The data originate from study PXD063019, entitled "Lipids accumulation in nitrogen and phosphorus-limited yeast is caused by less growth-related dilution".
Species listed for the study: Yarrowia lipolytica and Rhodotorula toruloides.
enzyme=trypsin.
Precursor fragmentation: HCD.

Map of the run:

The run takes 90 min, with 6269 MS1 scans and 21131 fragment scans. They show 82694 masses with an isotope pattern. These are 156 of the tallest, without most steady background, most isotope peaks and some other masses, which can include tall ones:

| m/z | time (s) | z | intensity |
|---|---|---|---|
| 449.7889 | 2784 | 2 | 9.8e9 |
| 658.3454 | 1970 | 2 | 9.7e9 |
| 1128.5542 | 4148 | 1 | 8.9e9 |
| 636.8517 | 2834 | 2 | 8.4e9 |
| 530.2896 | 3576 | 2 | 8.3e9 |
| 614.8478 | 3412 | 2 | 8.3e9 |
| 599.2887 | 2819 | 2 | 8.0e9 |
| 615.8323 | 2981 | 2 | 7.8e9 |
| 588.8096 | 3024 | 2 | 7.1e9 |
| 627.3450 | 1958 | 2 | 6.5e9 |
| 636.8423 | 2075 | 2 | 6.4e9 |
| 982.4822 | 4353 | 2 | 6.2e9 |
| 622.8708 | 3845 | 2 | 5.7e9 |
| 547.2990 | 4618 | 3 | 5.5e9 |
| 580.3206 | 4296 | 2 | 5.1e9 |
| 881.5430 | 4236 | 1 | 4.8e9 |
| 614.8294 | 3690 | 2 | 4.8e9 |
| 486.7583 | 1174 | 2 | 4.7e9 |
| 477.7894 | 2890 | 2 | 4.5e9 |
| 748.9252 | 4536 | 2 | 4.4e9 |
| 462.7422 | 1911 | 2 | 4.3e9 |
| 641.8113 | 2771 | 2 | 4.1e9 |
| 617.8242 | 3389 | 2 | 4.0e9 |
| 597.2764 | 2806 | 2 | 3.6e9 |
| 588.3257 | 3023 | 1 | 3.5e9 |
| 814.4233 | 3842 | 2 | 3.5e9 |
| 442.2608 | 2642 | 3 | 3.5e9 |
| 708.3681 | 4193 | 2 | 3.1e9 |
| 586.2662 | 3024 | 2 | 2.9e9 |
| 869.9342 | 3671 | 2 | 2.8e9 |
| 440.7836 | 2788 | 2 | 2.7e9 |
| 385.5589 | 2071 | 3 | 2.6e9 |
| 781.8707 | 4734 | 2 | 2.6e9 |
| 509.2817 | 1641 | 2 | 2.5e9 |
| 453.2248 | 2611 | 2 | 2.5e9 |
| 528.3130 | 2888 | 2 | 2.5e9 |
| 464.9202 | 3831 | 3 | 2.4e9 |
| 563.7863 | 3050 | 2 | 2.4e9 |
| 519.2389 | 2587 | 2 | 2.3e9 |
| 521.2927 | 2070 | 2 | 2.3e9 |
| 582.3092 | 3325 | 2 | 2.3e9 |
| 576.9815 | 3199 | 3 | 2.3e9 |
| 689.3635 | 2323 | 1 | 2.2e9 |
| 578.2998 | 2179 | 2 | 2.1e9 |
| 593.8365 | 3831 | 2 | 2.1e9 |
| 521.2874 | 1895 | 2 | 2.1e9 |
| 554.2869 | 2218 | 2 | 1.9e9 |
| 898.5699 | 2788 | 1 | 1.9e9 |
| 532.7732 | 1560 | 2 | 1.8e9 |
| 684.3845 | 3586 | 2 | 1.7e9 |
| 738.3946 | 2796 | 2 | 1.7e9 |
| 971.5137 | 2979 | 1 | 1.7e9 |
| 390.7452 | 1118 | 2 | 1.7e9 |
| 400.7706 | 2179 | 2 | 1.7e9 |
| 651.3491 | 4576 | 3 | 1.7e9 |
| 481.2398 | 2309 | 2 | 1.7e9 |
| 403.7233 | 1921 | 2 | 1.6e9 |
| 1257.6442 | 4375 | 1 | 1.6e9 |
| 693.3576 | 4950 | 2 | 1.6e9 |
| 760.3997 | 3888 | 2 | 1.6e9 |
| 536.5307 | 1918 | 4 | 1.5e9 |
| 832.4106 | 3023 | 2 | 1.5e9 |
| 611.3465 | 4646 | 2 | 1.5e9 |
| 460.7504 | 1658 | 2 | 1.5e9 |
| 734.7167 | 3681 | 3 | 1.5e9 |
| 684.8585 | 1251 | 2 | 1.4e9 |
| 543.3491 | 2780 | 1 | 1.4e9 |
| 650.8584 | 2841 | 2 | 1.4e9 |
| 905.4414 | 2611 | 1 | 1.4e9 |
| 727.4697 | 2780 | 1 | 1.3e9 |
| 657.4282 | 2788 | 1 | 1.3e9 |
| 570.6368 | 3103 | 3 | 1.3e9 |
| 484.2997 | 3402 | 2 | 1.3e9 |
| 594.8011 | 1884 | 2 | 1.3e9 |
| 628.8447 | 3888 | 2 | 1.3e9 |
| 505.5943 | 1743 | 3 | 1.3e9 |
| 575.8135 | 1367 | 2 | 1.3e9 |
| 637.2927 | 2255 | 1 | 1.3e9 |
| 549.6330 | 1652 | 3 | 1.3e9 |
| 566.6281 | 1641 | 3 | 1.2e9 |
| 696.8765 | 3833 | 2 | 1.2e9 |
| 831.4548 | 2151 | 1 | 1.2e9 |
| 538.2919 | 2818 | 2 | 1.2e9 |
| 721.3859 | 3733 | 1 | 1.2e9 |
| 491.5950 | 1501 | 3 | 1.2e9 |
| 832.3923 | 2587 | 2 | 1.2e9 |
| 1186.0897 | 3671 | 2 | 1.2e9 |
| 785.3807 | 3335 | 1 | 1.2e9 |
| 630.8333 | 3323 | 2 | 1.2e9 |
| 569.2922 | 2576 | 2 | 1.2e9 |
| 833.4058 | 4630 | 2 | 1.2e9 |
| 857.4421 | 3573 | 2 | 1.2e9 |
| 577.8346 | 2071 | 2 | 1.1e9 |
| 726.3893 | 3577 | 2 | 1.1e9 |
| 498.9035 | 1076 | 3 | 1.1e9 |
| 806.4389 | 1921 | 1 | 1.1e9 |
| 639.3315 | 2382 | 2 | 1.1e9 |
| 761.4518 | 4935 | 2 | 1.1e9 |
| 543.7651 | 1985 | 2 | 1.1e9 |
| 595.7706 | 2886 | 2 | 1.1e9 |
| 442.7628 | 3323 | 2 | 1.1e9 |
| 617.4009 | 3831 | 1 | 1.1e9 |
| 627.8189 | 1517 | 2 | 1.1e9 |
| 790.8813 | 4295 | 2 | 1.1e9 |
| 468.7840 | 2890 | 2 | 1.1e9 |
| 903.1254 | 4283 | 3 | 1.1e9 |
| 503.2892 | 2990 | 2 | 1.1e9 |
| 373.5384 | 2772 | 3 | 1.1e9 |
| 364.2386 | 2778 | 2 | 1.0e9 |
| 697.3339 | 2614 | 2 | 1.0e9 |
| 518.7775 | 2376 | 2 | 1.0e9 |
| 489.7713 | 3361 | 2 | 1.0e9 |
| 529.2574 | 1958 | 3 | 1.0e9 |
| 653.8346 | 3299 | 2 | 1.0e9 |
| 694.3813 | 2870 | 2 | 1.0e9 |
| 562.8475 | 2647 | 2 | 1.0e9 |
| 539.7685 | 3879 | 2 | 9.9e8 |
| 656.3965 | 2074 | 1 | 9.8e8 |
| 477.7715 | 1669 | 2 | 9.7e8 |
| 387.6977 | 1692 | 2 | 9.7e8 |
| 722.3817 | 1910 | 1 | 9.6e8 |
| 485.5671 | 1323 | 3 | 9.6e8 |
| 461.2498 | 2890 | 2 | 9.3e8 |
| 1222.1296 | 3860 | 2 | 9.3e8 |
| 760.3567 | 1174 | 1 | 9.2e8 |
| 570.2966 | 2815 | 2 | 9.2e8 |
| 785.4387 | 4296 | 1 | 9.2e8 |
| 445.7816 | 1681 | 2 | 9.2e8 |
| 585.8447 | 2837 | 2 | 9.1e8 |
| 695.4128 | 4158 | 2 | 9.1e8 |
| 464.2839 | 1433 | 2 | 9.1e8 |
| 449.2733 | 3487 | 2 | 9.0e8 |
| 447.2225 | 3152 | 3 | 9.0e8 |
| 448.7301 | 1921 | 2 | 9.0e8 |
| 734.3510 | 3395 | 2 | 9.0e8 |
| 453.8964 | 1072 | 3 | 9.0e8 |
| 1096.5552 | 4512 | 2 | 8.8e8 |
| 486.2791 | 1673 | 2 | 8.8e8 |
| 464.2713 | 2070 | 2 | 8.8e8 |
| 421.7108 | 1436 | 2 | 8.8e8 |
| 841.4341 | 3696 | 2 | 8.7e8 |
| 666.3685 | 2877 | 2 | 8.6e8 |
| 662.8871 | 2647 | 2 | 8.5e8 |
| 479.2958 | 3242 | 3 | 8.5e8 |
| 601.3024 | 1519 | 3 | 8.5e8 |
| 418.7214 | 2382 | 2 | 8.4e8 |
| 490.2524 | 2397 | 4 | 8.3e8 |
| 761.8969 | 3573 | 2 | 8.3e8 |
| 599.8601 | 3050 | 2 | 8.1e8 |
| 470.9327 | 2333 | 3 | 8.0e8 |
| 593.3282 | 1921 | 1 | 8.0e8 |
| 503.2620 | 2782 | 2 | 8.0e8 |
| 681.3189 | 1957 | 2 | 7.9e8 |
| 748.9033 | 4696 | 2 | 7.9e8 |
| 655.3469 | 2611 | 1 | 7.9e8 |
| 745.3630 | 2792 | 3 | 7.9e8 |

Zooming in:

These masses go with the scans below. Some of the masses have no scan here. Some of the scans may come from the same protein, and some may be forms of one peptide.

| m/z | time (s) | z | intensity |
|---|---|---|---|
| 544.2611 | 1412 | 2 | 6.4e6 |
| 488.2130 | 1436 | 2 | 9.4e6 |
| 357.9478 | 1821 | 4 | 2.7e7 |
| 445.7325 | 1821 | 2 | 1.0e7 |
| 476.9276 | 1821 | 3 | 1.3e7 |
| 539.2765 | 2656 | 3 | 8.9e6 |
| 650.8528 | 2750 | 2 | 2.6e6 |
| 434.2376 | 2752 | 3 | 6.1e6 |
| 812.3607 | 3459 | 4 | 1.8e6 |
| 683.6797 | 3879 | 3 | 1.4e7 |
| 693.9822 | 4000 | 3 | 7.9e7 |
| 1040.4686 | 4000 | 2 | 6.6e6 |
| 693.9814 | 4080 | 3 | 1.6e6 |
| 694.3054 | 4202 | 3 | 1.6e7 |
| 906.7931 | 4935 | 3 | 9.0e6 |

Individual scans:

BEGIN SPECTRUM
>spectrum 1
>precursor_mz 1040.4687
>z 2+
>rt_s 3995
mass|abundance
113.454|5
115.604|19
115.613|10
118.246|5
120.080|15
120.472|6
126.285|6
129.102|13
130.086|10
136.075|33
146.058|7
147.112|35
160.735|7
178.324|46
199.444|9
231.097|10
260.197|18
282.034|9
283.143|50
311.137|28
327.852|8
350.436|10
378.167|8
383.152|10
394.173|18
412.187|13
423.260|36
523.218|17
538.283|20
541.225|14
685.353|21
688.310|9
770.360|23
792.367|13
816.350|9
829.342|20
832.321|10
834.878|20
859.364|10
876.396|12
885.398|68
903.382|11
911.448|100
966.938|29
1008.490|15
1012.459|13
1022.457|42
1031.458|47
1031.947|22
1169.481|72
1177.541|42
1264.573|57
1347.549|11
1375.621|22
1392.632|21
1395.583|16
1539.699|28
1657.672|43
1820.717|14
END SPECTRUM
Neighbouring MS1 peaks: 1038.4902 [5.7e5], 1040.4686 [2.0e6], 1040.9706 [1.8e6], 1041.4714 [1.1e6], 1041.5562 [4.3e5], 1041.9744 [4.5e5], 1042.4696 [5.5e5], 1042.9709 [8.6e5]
Ion assignments:
- 120.080: Imm-F
- 129.102: y(1)-H2O
- 130.086: y(1)-NH3
- 136.075: Imm-Y
- 147.112: y(1)
- 231.097: internal TE
- 260.197: y(2)
- 283.143: a(2)
- 311.137: b(2)
- 378.167: internal TEF
- 394.173: b(3)-H2O
- 412.187: b(3)
- 423.260: y(3)
- 523.218: b(4)-H2O
- 538.283: y(4)
- 541.225: b(4)
- 685.353: y(5)
- 688.310: y(11)-NH3^2
- 770.360: y(12)^2
- 816.350: b(6)
- 829.342: b(13)^2
- 834.878: y(13)^2
- 876.396: y(14)-H2O^2
- 885.398: y(14)^2
- 903.382: b(7)
- 911.448: y(7)
- 966.938: y(15)^2
- 1022.457: y(8)-H2O
- 1031.458: p-H2O^2
- 1031.947: p-NH3^2
- 1169.481: b(9)
- 1177.541: y(9)
- 1264.573: y(10)
- 1375.621: y(11)-NH3
- 1392.632: y(11)
- 1395.583: b(11)
- 1539.699: y(12)
- 1657.672: b(13)
- 1820.717: b(14)
Call: FYTEFQSHEPEFDYLK (confidence 99%)

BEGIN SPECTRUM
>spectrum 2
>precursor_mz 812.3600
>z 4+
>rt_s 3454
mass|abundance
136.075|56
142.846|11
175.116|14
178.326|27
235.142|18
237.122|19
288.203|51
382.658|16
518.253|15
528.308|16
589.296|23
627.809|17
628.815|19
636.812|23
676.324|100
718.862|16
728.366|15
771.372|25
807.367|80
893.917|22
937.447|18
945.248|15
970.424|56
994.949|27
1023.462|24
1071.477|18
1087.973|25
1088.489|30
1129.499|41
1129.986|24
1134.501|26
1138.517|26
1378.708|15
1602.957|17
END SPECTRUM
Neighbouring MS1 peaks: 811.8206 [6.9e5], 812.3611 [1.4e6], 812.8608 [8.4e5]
Ion assignments:
- 136.075: Imm-Y
- 175.116: y(1)
- 235.142: a(2)
- 288.203: y(2)
- 518.253: y(4)
- 589.296: y(5)
- 627.809: b(11)^2
- 676.324: y(6)
- 718.862: b(13)-H2O^2
- 771.372: b(14)^2
- 807.367: y(7)
- 893.917: b(16)^2
- 937.447: b(17)^2
- 970.424: y(8)
- 994.949: b(18)^2
- 1023.462: b(19)^2
- 1071.477: y(9)
- 1087.973: b(20)^2
- 1129.499: b(21)-H2O^2
- 1129.986: b(21)-NH3^2
- 1138.517: b(21)^2
Call: VYANAHAYHINSISMNSDGETYMSADDLR via the M+1 peak (confidence 99%)

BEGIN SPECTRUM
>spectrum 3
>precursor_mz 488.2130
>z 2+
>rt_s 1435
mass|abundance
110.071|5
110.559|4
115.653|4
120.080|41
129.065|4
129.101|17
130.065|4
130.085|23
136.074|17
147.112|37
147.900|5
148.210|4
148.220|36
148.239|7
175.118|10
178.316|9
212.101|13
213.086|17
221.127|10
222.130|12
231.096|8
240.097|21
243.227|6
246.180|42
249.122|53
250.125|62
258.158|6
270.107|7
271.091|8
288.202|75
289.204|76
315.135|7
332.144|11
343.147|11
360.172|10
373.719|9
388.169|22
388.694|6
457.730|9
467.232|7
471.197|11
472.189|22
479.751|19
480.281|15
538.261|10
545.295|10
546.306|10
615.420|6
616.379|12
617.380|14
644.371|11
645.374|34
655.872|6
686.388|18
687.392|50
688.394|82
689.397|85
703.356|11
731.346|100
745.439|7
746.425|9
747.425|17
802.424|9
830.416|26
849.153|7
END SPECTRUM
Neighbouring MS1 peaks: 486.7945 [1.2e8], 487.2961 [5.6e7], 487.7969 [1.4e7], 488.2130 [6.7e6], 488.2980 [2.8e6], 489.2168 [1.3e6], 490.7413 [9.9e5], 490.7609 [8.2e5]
Ion assignments: none made
Call: none found

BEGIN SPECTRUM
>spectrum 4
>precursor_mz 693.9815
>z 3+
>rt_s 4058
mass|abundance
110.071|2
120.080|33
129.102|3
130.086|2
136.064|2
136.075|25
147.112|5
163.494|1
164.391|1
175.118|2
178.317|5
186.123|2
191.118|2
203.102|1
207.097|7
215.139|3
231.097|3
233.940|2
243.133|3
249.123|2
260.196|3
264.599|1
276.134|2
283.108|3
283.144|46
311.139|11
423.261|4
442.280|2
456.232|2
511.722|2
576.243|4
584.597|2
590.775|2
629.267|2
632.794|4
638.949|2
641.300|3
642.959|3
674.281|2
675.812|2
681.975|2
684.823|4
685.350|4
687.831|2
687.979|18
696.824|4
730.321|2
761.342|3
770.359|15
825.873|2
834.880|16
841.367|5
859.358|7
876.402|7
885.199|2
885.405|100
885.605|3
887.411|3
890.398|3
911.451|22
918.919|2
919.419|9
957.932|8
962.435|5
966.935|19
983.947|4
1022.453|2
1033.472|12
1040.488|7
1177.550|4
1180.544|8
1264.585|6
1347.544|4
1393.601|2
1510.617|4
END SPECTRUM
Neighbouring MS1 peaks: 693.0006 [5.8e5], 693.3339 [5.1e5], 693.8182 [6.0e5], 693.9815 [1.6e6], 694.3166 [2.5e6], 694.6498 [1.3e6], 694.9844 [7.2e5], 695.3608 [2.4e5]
Same neutral mass as scan 1, in a different charge state. Shared peaks include that scan's y(5), y(7), y(9), y(10), y(12)^2, y(13)^2, y(14)^2 and y(15)^2.
Ion assignments:
- 110.071: Imm-H
- 120.080: Imm-F
- 129.102: y(1)-H2O
- 130.086: y(1)-NH3
- 136.075: Imm-Y
- 147.112: y(1)
- 203.102: internal TE-CO
- 231.097: internal TE
- 260.196: y(2)
- 276.134: internal FQ
- 283.144: a(2)
- 311.139: b(2)
- 423.261: y(3)
- 456.232: y(7)^2
- 511.722: b(8)-H2O^2
- 576.243: b(9)-H2O^2
- 632.794: y(10)^2
- 685.350: y(5)
- 687.979: p-H2O^3
- 696.824: y(11)^2
- 770.359: y(12)^2
- 825.873: y(13)-H2O^2
- 834.880: y(13)^2
- 876.402: y(14)-H2O^2
- 885.405: y(14)^2
- 911.451: y(7)
- 957.932: y(15)-H2O^2
- 966.935: y(15)^2
- 1040.488: y(8)
- 1177.550: y(9)
- 1264.585: y(10)
Call: FYTEFQSHEPEFDYLK (confidence 99%)

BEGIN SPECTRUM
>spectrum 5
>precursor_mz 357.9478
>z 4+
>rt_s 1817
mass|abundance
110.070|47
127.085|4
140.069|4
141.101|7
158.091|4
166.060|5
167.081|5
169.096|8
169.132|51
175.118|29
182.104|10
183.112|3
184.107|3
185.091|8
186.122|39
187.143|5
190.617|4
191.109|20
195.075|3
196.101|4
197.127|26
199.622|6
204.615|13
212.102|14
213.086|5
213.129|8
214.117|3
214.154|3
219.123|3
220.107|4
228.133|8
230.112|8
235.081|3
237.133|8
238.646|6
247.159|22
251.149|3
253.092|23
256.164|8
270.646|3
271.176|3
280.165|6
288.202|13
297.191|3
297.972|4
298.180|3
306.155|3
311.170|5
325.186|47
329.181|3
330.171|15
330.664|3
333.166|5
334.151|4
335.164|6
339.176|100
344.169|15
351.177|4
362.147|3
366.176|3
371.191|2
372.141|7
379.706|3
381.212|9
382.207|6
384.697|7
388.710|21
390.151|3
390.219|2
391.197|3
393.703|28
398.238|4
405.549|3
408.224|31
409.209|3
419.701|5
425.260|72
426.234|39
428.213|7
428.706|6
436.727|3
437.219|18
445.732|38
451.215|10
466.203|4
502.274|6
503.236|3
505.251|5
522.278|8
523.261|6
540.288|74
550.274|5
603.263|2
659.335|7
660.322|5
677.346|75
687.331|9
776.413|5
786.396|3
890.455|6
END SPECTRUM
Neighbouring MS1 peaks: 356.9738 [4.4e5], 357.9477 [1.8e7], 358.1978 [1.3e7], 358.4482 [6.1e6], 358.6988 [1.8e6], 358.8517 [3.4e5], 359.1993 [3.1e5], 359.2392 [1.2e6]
Ion assignments:
- 110.070: Imm-H
- 158.091: y(1)-NH3
- 169.132: a(2)
- 175.118: y(1)
- 186.122: internal NV-CO
- 197.127: b(2)
- 212.102: internal QT-H2O
- 214.117: internal NV
- 228.133: internal VQ
- 230.112: internal QT
- 237.133: internal VH
- 251.149: internal HL
- 253.092: internal HD
- 270.646: y(4)^2
- 271.176: y(2)-NH3
- 288.202: y(2)
- 297.191: a(3)
- 311.170: internal VQT-H2O
- 325.186: b(3)
- 329.181: internal VQT
- 330.171: y(5)-H2O^2
- 330.664: y(5)-NH3^2
- 339.176: y(5)^2
- 351.177: internal NVH
- 366.176: internal DHL
- 379.706: y(6)-H2O^2
- 388.710: y(6)^2
- 390.151: internal HDH
- 398.238: a(4)
- 408.224: b(4)-H2O
- 409.209: b(4)-NH3
- 425.260: y(3)
- 426.234: b(4)
- 437.219: y(7)-NH3^2
- 445.732: y(7)^2
- 466.203: internal NVHD
- 502.274: y(8)^2
- 503.236: internal HDHL
- 522.278: y(4)-H2O
- 523.261: y(4)-NH3
- 540.288: y(4)
- 659.335: y(5)-H2O
- 660.322: y(5)-NH3
- 677.346: y(5)
- 776.413: y(6)
- 890.455: y(7)
Call: PVQTINVHDHLR (confidence 99%)

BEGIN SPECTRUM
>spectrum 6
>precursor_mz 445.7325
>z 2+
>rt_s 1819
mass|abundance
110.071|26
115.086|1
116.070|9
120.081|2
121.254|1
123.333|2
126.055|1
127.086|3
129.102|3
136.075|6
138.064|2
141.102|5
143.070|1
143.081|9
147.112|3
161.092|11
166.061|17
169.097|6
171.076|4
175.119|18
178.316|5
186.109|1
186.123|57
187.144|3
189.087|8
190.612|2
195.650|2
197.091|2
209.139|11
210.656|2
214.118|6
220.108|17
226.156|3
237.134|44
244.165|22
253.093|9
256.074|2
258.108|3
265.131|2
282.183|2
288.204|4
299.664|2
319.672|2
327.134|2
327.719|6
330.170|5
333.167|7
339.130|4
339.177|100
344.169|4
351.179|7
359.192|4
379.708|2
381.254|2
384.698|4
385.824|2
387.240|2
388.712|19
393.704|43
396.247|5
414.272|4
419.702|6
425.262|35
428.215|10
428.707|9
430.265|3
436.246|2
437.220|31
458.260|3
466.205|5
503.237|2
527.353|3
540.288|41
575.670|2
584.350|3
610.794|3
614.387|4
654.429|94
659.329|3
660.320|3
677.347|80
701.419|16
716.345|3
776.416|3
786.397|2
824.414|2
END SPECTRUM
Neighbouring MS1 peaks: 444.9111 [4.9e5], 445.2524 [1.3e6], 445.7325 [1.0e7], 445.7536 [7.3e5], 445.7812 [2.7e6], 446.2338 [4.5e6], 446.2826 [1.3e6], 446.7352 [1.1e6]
Compared with scan 5, this peptide measures about 538.31 Da lighter. The two peak together, so the shorter may have broken off the longer in the ion source. The peaks in common include scan 5's y(1), y(2), y(3), y(4), y(5), y(5)^2, y(6) and y(6)^2.
Ion assignments:
- 110.071: Imm-H
- 175.119: y(1)
- 186.123: a(2)
- 197.091: b(2)-NH3
- 209.139: internal VH-CO
- 214.118: b(2)
- 237.134: internal VH
- 253.093: internal HD
- 288.204: y(2)
- 330.170: y(5)-H2O^2
- 333.167: b(3)-H2O
- 339.177: y(5)^2
- 351.179: b(3)
- 379.708: y(6)-H2O^2
- 388.712: y(6)^2
- 425.262: y(3)
- 437.220: p-NH3^2
- 466.205: b(4)
- 503.237: internal HDHL
- 540.288: y(4)
- 660.320: y(5)-NH3
- 677.347: y(5)
- 716.345: b(6)
- 776.416: y(6)
Call: NVHDHLR (confidence 99%)

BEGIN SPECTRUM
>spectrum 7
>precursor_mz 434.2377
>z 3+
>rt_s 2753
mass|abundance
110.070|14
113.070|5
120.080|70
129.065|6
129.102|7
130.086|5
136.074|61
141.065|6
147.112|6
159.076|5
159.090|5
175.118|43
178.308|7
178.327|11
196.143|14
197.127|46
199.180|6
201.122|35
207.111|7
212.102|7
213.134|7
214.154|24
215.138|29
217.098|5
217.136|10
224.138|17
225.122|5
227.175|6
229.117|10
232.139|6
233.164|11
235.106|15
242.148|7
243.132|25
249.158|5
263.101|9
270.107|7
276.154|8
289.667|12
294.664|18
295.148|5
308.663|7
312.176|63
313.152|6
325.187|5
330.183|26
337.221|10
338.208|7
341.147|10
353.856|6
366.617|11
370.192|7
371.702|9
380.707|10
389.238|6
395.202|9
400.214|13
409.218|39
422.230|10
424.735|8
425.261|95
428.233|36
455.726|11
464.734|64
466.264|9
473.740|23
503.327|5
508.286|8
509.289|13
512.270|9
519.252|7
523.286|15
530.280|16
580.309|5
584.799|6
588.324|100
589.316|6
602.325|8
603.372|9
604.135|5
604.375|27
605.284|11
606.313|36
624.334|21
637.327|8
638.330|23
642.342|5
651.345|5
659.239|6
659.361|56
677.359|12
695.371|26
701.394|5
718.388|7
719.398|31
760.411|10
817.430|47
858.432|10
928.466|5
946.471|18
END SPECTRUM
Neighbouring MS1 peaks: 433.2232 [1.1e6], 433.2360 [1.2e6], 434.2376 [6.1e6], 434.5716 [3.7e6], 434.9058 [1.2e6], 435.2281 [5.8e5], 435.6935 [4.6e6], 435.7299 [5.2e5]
Ion assignments:
- 110.070: Imm-H
- 136.074: Imm-Y
- 141.065: internal GT-H2O
- 159.076: internal GT
- 175.118: y(1)
- 199.180: internal LL-CO
- 207.111: internal AY-CO
- 213.134: y(3)^2
- 214.154: a(2)
- 215.138: internal LE-CO
- 224.138: b(2)-H2O
- 225.122: b(2)-NH3
- 227.175: internal LL
- 235.106: internal AY
- 242.148: b(2)
- 243.132: internal LE
- 294.664: y(4)^2
- 295.148: y(2)-NH3
- 312.176: y(2)
- 330.183: y(5)^2
- 337.221: b(3)-H2O
- 338.208: b(3)-NH3
- 353.856: y(9)^3
- 371.702: y(6)-H2O^2
- 380.707: y(6)^2
- 400.214: y(7)-H2O^2
- 409.218: y(7)^2
- 425.261: y(3)
- 428.233: p-H2O^3
- 464.734: y(8)-H2O^2
- 466.264: b(4)-H2O
- 473.740: y(8)^2
- 523.286: b(5)-H2O
- 530.280: y(9)^2
- 588.324: y(4)
- 624.334: b(6)-H2O
- 642.342: b(6)
- 659.361: y(5)
- 695.371: b(7)-H2O
- 760.411: y(6)
- 817.430: y(7)
- 858.432: b(8)-H2O
- 928.466: y(8)-H2O
- 946.471: y(8)
Call: QLLEGTAYLHR (confidence 99%)

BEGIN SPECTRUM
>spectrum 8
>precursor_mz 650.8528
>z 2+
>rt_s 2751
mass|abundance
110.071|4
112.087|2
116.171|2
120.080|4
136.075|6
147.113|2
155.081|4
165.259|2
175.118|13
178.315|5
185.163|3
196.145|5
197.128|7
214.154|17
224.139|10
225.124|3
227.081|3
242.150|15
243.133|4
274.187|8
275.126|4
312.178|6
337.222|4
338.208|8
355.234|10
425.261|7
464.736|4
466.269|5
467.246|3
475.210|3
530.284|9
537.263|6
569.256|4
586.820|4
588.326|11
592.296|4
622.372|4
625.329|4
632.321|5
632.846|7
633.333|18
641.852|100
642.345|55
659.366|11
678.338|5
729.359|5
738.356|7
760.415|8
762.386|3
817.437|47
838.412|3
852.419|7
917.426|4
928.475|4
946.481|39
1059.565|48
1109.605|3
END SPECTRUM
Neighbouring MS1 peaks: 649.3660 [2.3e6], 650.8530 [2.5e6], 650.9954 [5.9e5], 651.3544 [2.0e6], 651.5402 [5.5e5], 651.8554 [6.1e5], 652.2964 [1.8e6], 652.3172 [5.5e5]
The same neutral mass as scan 7, at another charge and at about the same time. Shared peaks include scan 7's y(2), y(3), y(4), y(5), y(6), y(7), y(8) and y(9)^2.
Ion assignments:
- 110.071: Imm-H
- 112.087: Imm-R-NH3
- 136.075: Imm-Y
- 175.118: y(1)
- 214.154: a(2)
- 224.139: b(2)-H2O
- 225.124: b(2)-NH3
- 242.150: b(2)
- 243.133: internal LE
- 312.178: y(2)
- 337.222: b(3)-H2O
- 338.208: b(3)-NH3
- 355.234: b(3)
- 425.261: y(3)
- 464.736: y(8)-H2O^2
- 466.269: b(4)-H2O
- 467.246: b(4)-NH3
- 530.284: y(9)^2
- 586.820: y(10)^2
- 588.326: y(4)
- 625.329: b(6)-NH3
- 641.852: p-H2O^2
- 642.345: b(6)
- 659.366: y(5)
- 760.415: y(6)
- 817.437: y(7)
- 928.475: y(8)-H2O
- 946.481: y(8)
- 1059.565: y(9)
Call: QLLEGTAYLHR (confidence 99%)

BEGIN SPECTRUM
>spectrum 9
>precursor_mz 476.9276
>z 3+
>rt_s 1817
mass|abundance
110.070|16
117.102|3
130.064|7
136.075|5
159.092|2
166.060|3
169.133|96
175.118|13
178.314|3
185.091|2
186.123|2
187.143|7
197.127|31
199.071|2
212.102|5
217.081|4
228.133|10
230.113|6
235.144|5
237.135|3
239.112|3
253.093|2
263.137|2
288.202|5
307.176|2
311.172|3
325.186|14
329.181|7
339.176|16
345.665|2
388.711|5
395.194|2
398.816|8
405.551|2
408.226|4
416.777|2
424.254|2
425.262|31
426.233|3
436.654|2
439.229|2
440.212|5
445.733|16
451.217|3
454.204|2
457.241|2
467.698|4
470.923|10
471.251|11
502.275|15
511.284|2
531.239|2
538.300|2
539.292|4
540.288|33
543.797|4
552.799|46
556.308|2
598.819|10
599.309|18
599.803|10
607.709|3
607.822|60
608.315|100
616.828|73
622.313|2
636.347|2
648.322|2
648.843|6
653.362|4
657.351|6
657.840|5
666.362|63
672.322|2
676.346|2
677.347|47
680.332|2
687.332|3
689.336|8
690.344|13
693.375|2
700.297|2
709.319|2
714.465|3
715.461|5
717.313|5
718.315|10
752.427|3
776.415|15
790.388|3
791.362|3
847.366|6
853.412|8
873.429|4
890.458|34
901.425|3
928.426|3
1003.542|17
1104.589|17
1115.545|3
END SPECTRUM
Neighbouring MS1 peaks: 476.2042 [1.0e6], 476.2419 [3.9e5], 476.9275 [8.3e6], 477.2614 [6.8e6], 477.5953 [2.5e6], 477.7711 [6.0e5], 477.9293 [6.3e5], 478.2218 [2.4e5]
Same neutral mass as scan 5, at another charge and at about the same time. Recurring here: scan 5's y(4), y(5), y(5)^2, y(6), y(6)^2, y(7), y(7)^2 and y(8)^2.
Ion assignments:
- 110.070: Imm-H
- 169.133: a(2)
- 175.118: y(1)
- 197.127: b(2)
- 212.102: internal QT-H2O
- 228.133: internal VQ
- 230.113: internal QT
- 237.135: internal VH
- 253.093: internal HD
- 288.202: y(2)
- 307.176: b(3)-H2O
- 311.172: internal VQT-H2O
- 325.186: b(3)
- 329.181: internal VQT
- 339.176: y(5)^2
- 388.711: y(6)^2
- 408.226: b(4)-H2O
- 425.262: y(3)
- 426.233: b(4)
- 445.733: y(7)^2
- 457.241: internal QTIN
- 470.923: p-H2O^3
- 471.251: p-NH3^3
- 502.275: y(8)^2
- 540.288: y(4)
- 543.797: y(9)-H2O^2
- 552.799: y(9)^2
- 607.822: y(10)-H2O^2
- 608.315: y(10)-NH3^2
- 616.828: y(10)^2
- 653.362: b(6)
- 657.351: y(11)-H2O^2
- 666.362: y(11)^2
- 677.347: y(5)
- 752.427: b(7)
- 776.415: y(6)
- 873.429: y(7)-NH3
- 890.458: y(7)
- 1003.542: y(8)
- 1104.589: y(9)
Call: PVQTINVHDHLR (confidence 99%)

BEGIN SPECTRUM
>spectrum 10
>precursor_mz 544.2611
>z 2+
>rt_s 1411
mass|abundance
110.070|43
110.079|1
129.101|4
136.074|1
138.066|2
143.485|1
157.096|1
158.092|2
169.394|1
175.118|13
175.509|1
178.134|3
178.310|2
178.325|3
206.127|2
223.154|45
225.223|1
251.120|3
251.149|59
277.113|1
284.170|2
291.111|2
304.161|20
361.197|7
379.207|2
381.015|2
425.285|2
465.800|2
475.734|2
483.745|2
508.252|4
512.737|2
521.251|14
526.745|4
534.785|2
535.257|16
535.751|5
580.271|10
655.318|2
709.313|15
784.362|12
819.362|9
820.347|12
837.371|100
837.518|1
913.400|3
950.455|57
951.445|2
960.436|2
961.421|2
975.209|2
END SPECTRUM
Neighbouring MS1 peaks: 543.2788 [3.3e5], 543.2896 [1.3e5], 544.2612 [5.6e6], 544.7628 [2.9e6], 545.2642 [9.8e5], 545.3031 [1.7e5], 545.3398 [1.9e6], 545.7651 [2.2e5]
Ion assignments:
- 110.070: Imm-H
- 158.092: y(1)-NH3
- 175.118: y(1)
- 223.154: a(2)
- 251.149: b(2)
- 304.161: y(2)
- 361.197: b(3)-H2O
- 379.207: b(3)
- 475.734: y(7)^2
- 508.252: b(4)
- 535.257: p-H2O^2
- 535.751: p-NH3^2
- 580.271: y(4)
- 655.318: b(5)
- 709.313: y(5)
- 784.362: b(6)
- 819.362: y(6)-H2O
- 820.347: y(6)-NH3
- 837.371: y(6)
- 913.400: b(7)
- 950.455: y(7)
Call: HLQEFEER (confidence 99%)

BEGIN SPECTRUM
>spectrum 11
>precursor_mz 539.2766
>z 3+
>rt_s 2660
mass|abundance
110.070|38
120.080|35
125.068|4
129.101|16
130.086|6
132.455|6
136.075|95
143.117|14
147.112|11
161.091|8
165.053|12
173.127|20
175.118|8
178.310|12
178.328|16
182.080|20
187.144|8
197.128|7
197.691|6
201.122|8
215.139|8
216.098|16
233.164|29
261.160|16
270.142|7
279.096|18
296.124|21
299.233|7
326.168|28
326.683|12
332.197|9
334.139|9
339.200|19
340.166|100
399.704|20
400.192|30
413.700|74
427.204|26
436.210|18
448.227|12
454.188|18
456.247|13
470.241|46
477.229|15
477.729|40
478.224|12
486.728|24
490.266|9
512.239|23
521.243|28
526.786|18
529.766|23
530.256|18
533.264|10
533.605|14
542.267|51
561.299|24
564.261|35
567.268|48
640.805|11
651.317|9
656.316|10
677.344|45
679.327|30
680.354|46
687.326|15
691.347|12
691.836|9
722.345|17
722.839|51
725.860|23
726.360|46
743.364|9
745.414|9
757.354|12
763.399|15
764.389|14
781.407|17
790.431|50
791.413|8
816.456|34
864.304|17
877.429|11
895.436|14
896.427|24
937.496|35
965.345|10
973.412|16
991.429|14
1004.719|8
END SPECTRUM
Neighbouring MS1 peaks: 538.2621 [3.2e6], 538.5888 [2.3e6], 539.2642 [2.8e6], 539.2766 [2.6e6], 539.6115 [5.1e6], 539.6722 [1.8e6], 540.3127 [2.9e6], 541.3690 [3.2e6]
Ion assignments:
- 110.070: Imm-H
- 120.080: Imm-F
- 129.101: y(1)-H2O
- 130.086: y(1)-NH3
- 147.112: y(1)
- 340.166: b(6)^2
- 400.192: b(3)
- 413.700: b(7)^2
- 470.241: b(8)^2
- 477.229: y(4)
- 526.786: b(9)^2
- 533.605: p-NH3^3
- 542.267: b(5)
- 561.299: b(10)-H2O^2
- 564.261: y(5)
- 677.344: y(6)
- 679.327: b(6)
- 726.360: b(13)-H2O^2
- 790.431: y(7)
- 937.496: y(8)
Call: RQN(+0.98)AAHFLLSTNDK (confidence 70%); or RQ(+0.98)NAAHFLLSTNDK (confidence 30%)
These differ only in where the modification sits.

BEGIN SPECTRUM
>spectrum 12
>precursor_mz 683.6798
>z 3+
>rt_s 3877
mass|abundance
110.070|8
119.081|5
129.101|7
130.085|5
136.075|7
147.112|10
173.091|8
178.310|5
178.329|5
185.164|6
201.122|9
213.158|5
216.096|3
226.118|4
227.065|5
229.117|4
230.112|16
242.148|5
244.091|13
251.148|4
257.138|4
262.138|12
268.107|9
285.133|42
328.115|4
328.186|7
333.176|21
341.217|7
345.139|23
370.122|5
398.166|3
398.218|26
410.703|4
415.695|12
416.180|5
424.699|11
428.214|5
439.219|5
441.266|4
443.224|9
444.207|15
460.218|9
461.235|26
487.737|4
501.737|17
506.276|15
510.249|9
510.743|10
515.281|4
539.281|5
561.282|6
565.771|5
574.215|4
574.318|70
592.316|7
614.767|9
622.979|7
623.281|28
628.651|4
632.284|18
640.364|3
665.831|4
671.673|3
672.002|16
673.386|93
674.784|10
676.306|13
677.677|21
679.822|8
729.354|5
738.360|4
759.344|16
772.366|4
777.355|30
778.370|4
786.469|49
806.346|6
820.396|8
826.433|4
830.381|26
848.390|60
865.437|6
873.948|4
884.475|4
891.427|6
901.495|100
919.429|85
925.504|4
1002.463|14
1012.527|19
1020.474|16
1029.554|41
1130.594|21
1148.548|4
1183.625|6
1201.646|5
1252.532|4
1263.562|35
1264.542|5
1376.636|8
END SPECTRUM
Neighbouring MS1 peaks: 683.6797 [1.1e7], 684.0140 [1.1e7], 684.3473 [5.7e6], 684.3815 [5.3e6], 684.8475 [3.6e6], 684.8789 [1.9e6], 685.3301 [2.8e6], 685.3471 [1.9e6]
Ion assignments:
- 110.070: Imm-H
- 129.101: y(1)-H2O
- 130.085: y(1)-NH3
- 136.075: Imm-Y
- 147.112: y(1)
- 173.091: internal TA
- 185.164: internal IV-CO
- 201.122: internal DI-CO
- 213.158: internal IV
- 216.096: internal QD-CO
- 229.117: internal DI
- 230.112: internal TQ
- 242.148: internal LQ
- 244.091: internal QD
- 251.148: internal HI
- 257.138: a(2)
- 262.138: y(2)
- 285.133: b(2)
- 328.186: internal DIV
- 333.176: y(3)
- 341.217: internal VLQ
- 345.139: internal TQD
- 398.218: b(3)
- 415.695: b(7)-H2O^2
- 424.699: b(7)^2
- 428.214: internal LQAD
- 441.266: internal DIVL
- 443.224: y(4)-H2O
- 444.207: y(4)-NH3
- 460.218: b(8)^2
- 461.235: y(4)
- 501.737: b(9)-H2O^2
- 506.276: y(9)-H2O^2
- 510.743: b(9)^2
- 515.281: y(9)^2
- 561.282: b(4)
- 565.771: b(10)-H2O^2
- 574.318: y(5)
- 592.316: y(11)-H2O^2
- 623.281: b(11)-H2O^2
- 632.284: b(11)^2
- 673.386: y(6)
- 676.306: b(5)
- 677.677: p-H2O^3
- 679.822: b(12)-H2O^2
- 729.354: b(13)-H2O^2
- 738.360: b(13)^2
- 759.344: b(6)-H2O
- 777.355: b(6)
- 786.469: y(7)
- 820.396: a(7)
- 830.381: b(7)-H2O
- 848.390: b(7)
- 873.948: y(16)-H2O^2
- 884.475: y(8)-NH3
- 891.427: a(8)
- 901.495: y(8)
- 919.429: b(8)
- 1002.463: b(9)-H2O
- 1012.527: y(9)-NH3
- 1020.474: b(9)
- 1029.554: y(9)
- 1130.594: y(10)
- 1183.625: y(11)-H2O
- 1201.646: y(11)
- 1263.562: b(11)
- 1376.636: b(12)
Call: FHIYDTAATQDIVLQADK (confidence 99%)

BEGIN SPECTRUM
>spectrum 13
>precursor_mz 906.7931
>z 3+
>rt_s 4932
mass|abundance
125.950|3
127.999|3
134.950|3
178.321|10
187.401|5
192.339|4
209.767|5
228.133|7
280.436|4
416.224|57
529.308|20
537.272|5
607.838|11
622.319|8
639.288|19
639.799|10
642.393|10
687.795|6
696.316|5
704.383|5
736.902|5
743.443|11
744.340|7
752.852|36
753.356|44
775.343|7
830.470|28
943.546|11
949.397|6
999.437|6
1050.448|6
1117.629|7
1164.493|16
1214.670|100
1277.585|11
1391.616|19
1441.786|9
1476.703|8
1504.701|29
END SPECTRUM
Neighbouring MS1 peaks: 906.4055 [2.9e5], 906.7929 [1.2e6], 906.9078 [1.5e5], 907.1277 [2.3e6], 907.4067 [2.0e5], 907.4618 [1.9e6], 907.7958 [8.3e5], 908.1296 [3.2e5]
Ion assignments:
- 228.133: internal NL
- 416.224: y(4)
- 529.308: y(5)
- 607.838: y(12)^2
- 639.288: b(11)^2
- 642.393: y(6)
- 687.795: b(12)-NH3^2
- 696.316: b(12)^2
- 743.443: y(7)
- 744.340: b(13)-NH3^2
- 752.852: b(13)^2
- 753.356: b(13)^2 13C
- 775.343: b(6)
- 830.470: y(8)
- 943.546: y(9)
- 949.397: b(8)
- 1050.448: b(9)
- 1117.629: y(11)
- 1164.493: b(10)
- 1214.670: y(12)
- 1277.585: b(11)
- 1391.616: b(12)
- 1441.786: y(14)
- 1476.703: a(13)
- 1504.701: b(13)
Call: REWSSESSTNLNLPSSLSTLLPSGR (confidence 99%)

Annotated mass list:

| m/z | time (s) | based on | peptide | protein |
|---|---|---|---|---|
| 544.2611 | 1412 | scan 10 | HLQEFEER | [RNA-polymerase]-subunit kinase (A0A0K3C5P9) |
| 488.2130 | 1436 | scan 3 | unassigned | - |
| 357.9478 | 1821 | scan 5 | PVQTINVHDHLR | Protein phosphatase PP2A regulatory subunit B (A0A511KC36) |
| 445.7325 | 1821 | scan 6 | NVHDHLR | Protein phosphatase PP2A regulatory subunit B (A0A511KC36) |
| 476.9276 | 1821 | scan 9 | PVQTINVHDHLR | Protein phosphatase PP2A regulatory subunit B (A0A511KC36) |
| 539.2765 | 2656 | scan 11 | RQN(+0.98)AAHFLLSTNDK (site uncertain) | Protein phosphatase PP2A regulatory subunit B (A0A511KC36) |
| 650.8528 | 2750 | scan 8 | QLLEGTAYLHR | [RNA-polymerase]-subunit kinase (A0A0K3C5P9) |
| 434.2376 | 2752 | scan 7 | QLLEGTAYLHR | [RNA-polymerase]-subunit kinase (A0A0K3C5P9) |
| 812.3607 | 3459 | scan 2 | VYANAHAYHINSISMNSDGETYMSADDLR via the M+1 peak | Protein phosphatase PP2A regulatory subunit B (A0A511KC36) |
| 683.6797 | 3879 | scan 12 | FHIYDTAATQDIVLQADK | Protein phosphatase PP2A regulatory subunit B (A0A511KC36) |
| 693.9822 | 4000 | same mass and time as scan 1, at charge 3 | FYTEFQSHEPEFDYLK | Protein phosphatase PP2A regulatory subunit B (A0A511KC36) |
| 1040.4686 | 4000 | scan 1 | FYTEFQSHEPEFDYLK | Protein phosphatase PP2A regulatory subunit B (A0A511KC36) |
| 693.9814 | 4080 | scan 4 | FYTEFQSHEPEFDYLK | Protein phosphatase PP2A regulatory subunit B (A0A511KC36) |
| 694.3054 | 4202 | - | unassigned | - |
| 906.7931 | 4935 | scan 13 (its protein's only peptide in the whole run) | REWSSESSTNLNLPSSLSTLLPSGR | F-box domain-containing protein (A0A2S9ZYX9) (rests on one peptide) |

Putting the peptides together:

- Scans 1, 2, 4, 5, 6, 9, 11 and 12: 6 peptides of Protein phosphatase PP2A regulatory subunit B (Rt10032_c03g1552, A0A511KC36). These scans cover residues 72-87, 103-116, 204-232, 352-363 and 399-416 of its 514 residues.
- Scans 7, 8 and 10: 2 peptides of [RNA-polymerase]-subunit kinase (FGENESH: predicted gene_2.54, A0A0K3C5P9). These scans cover residues 394-401 and 742-752 of its 1060 residues.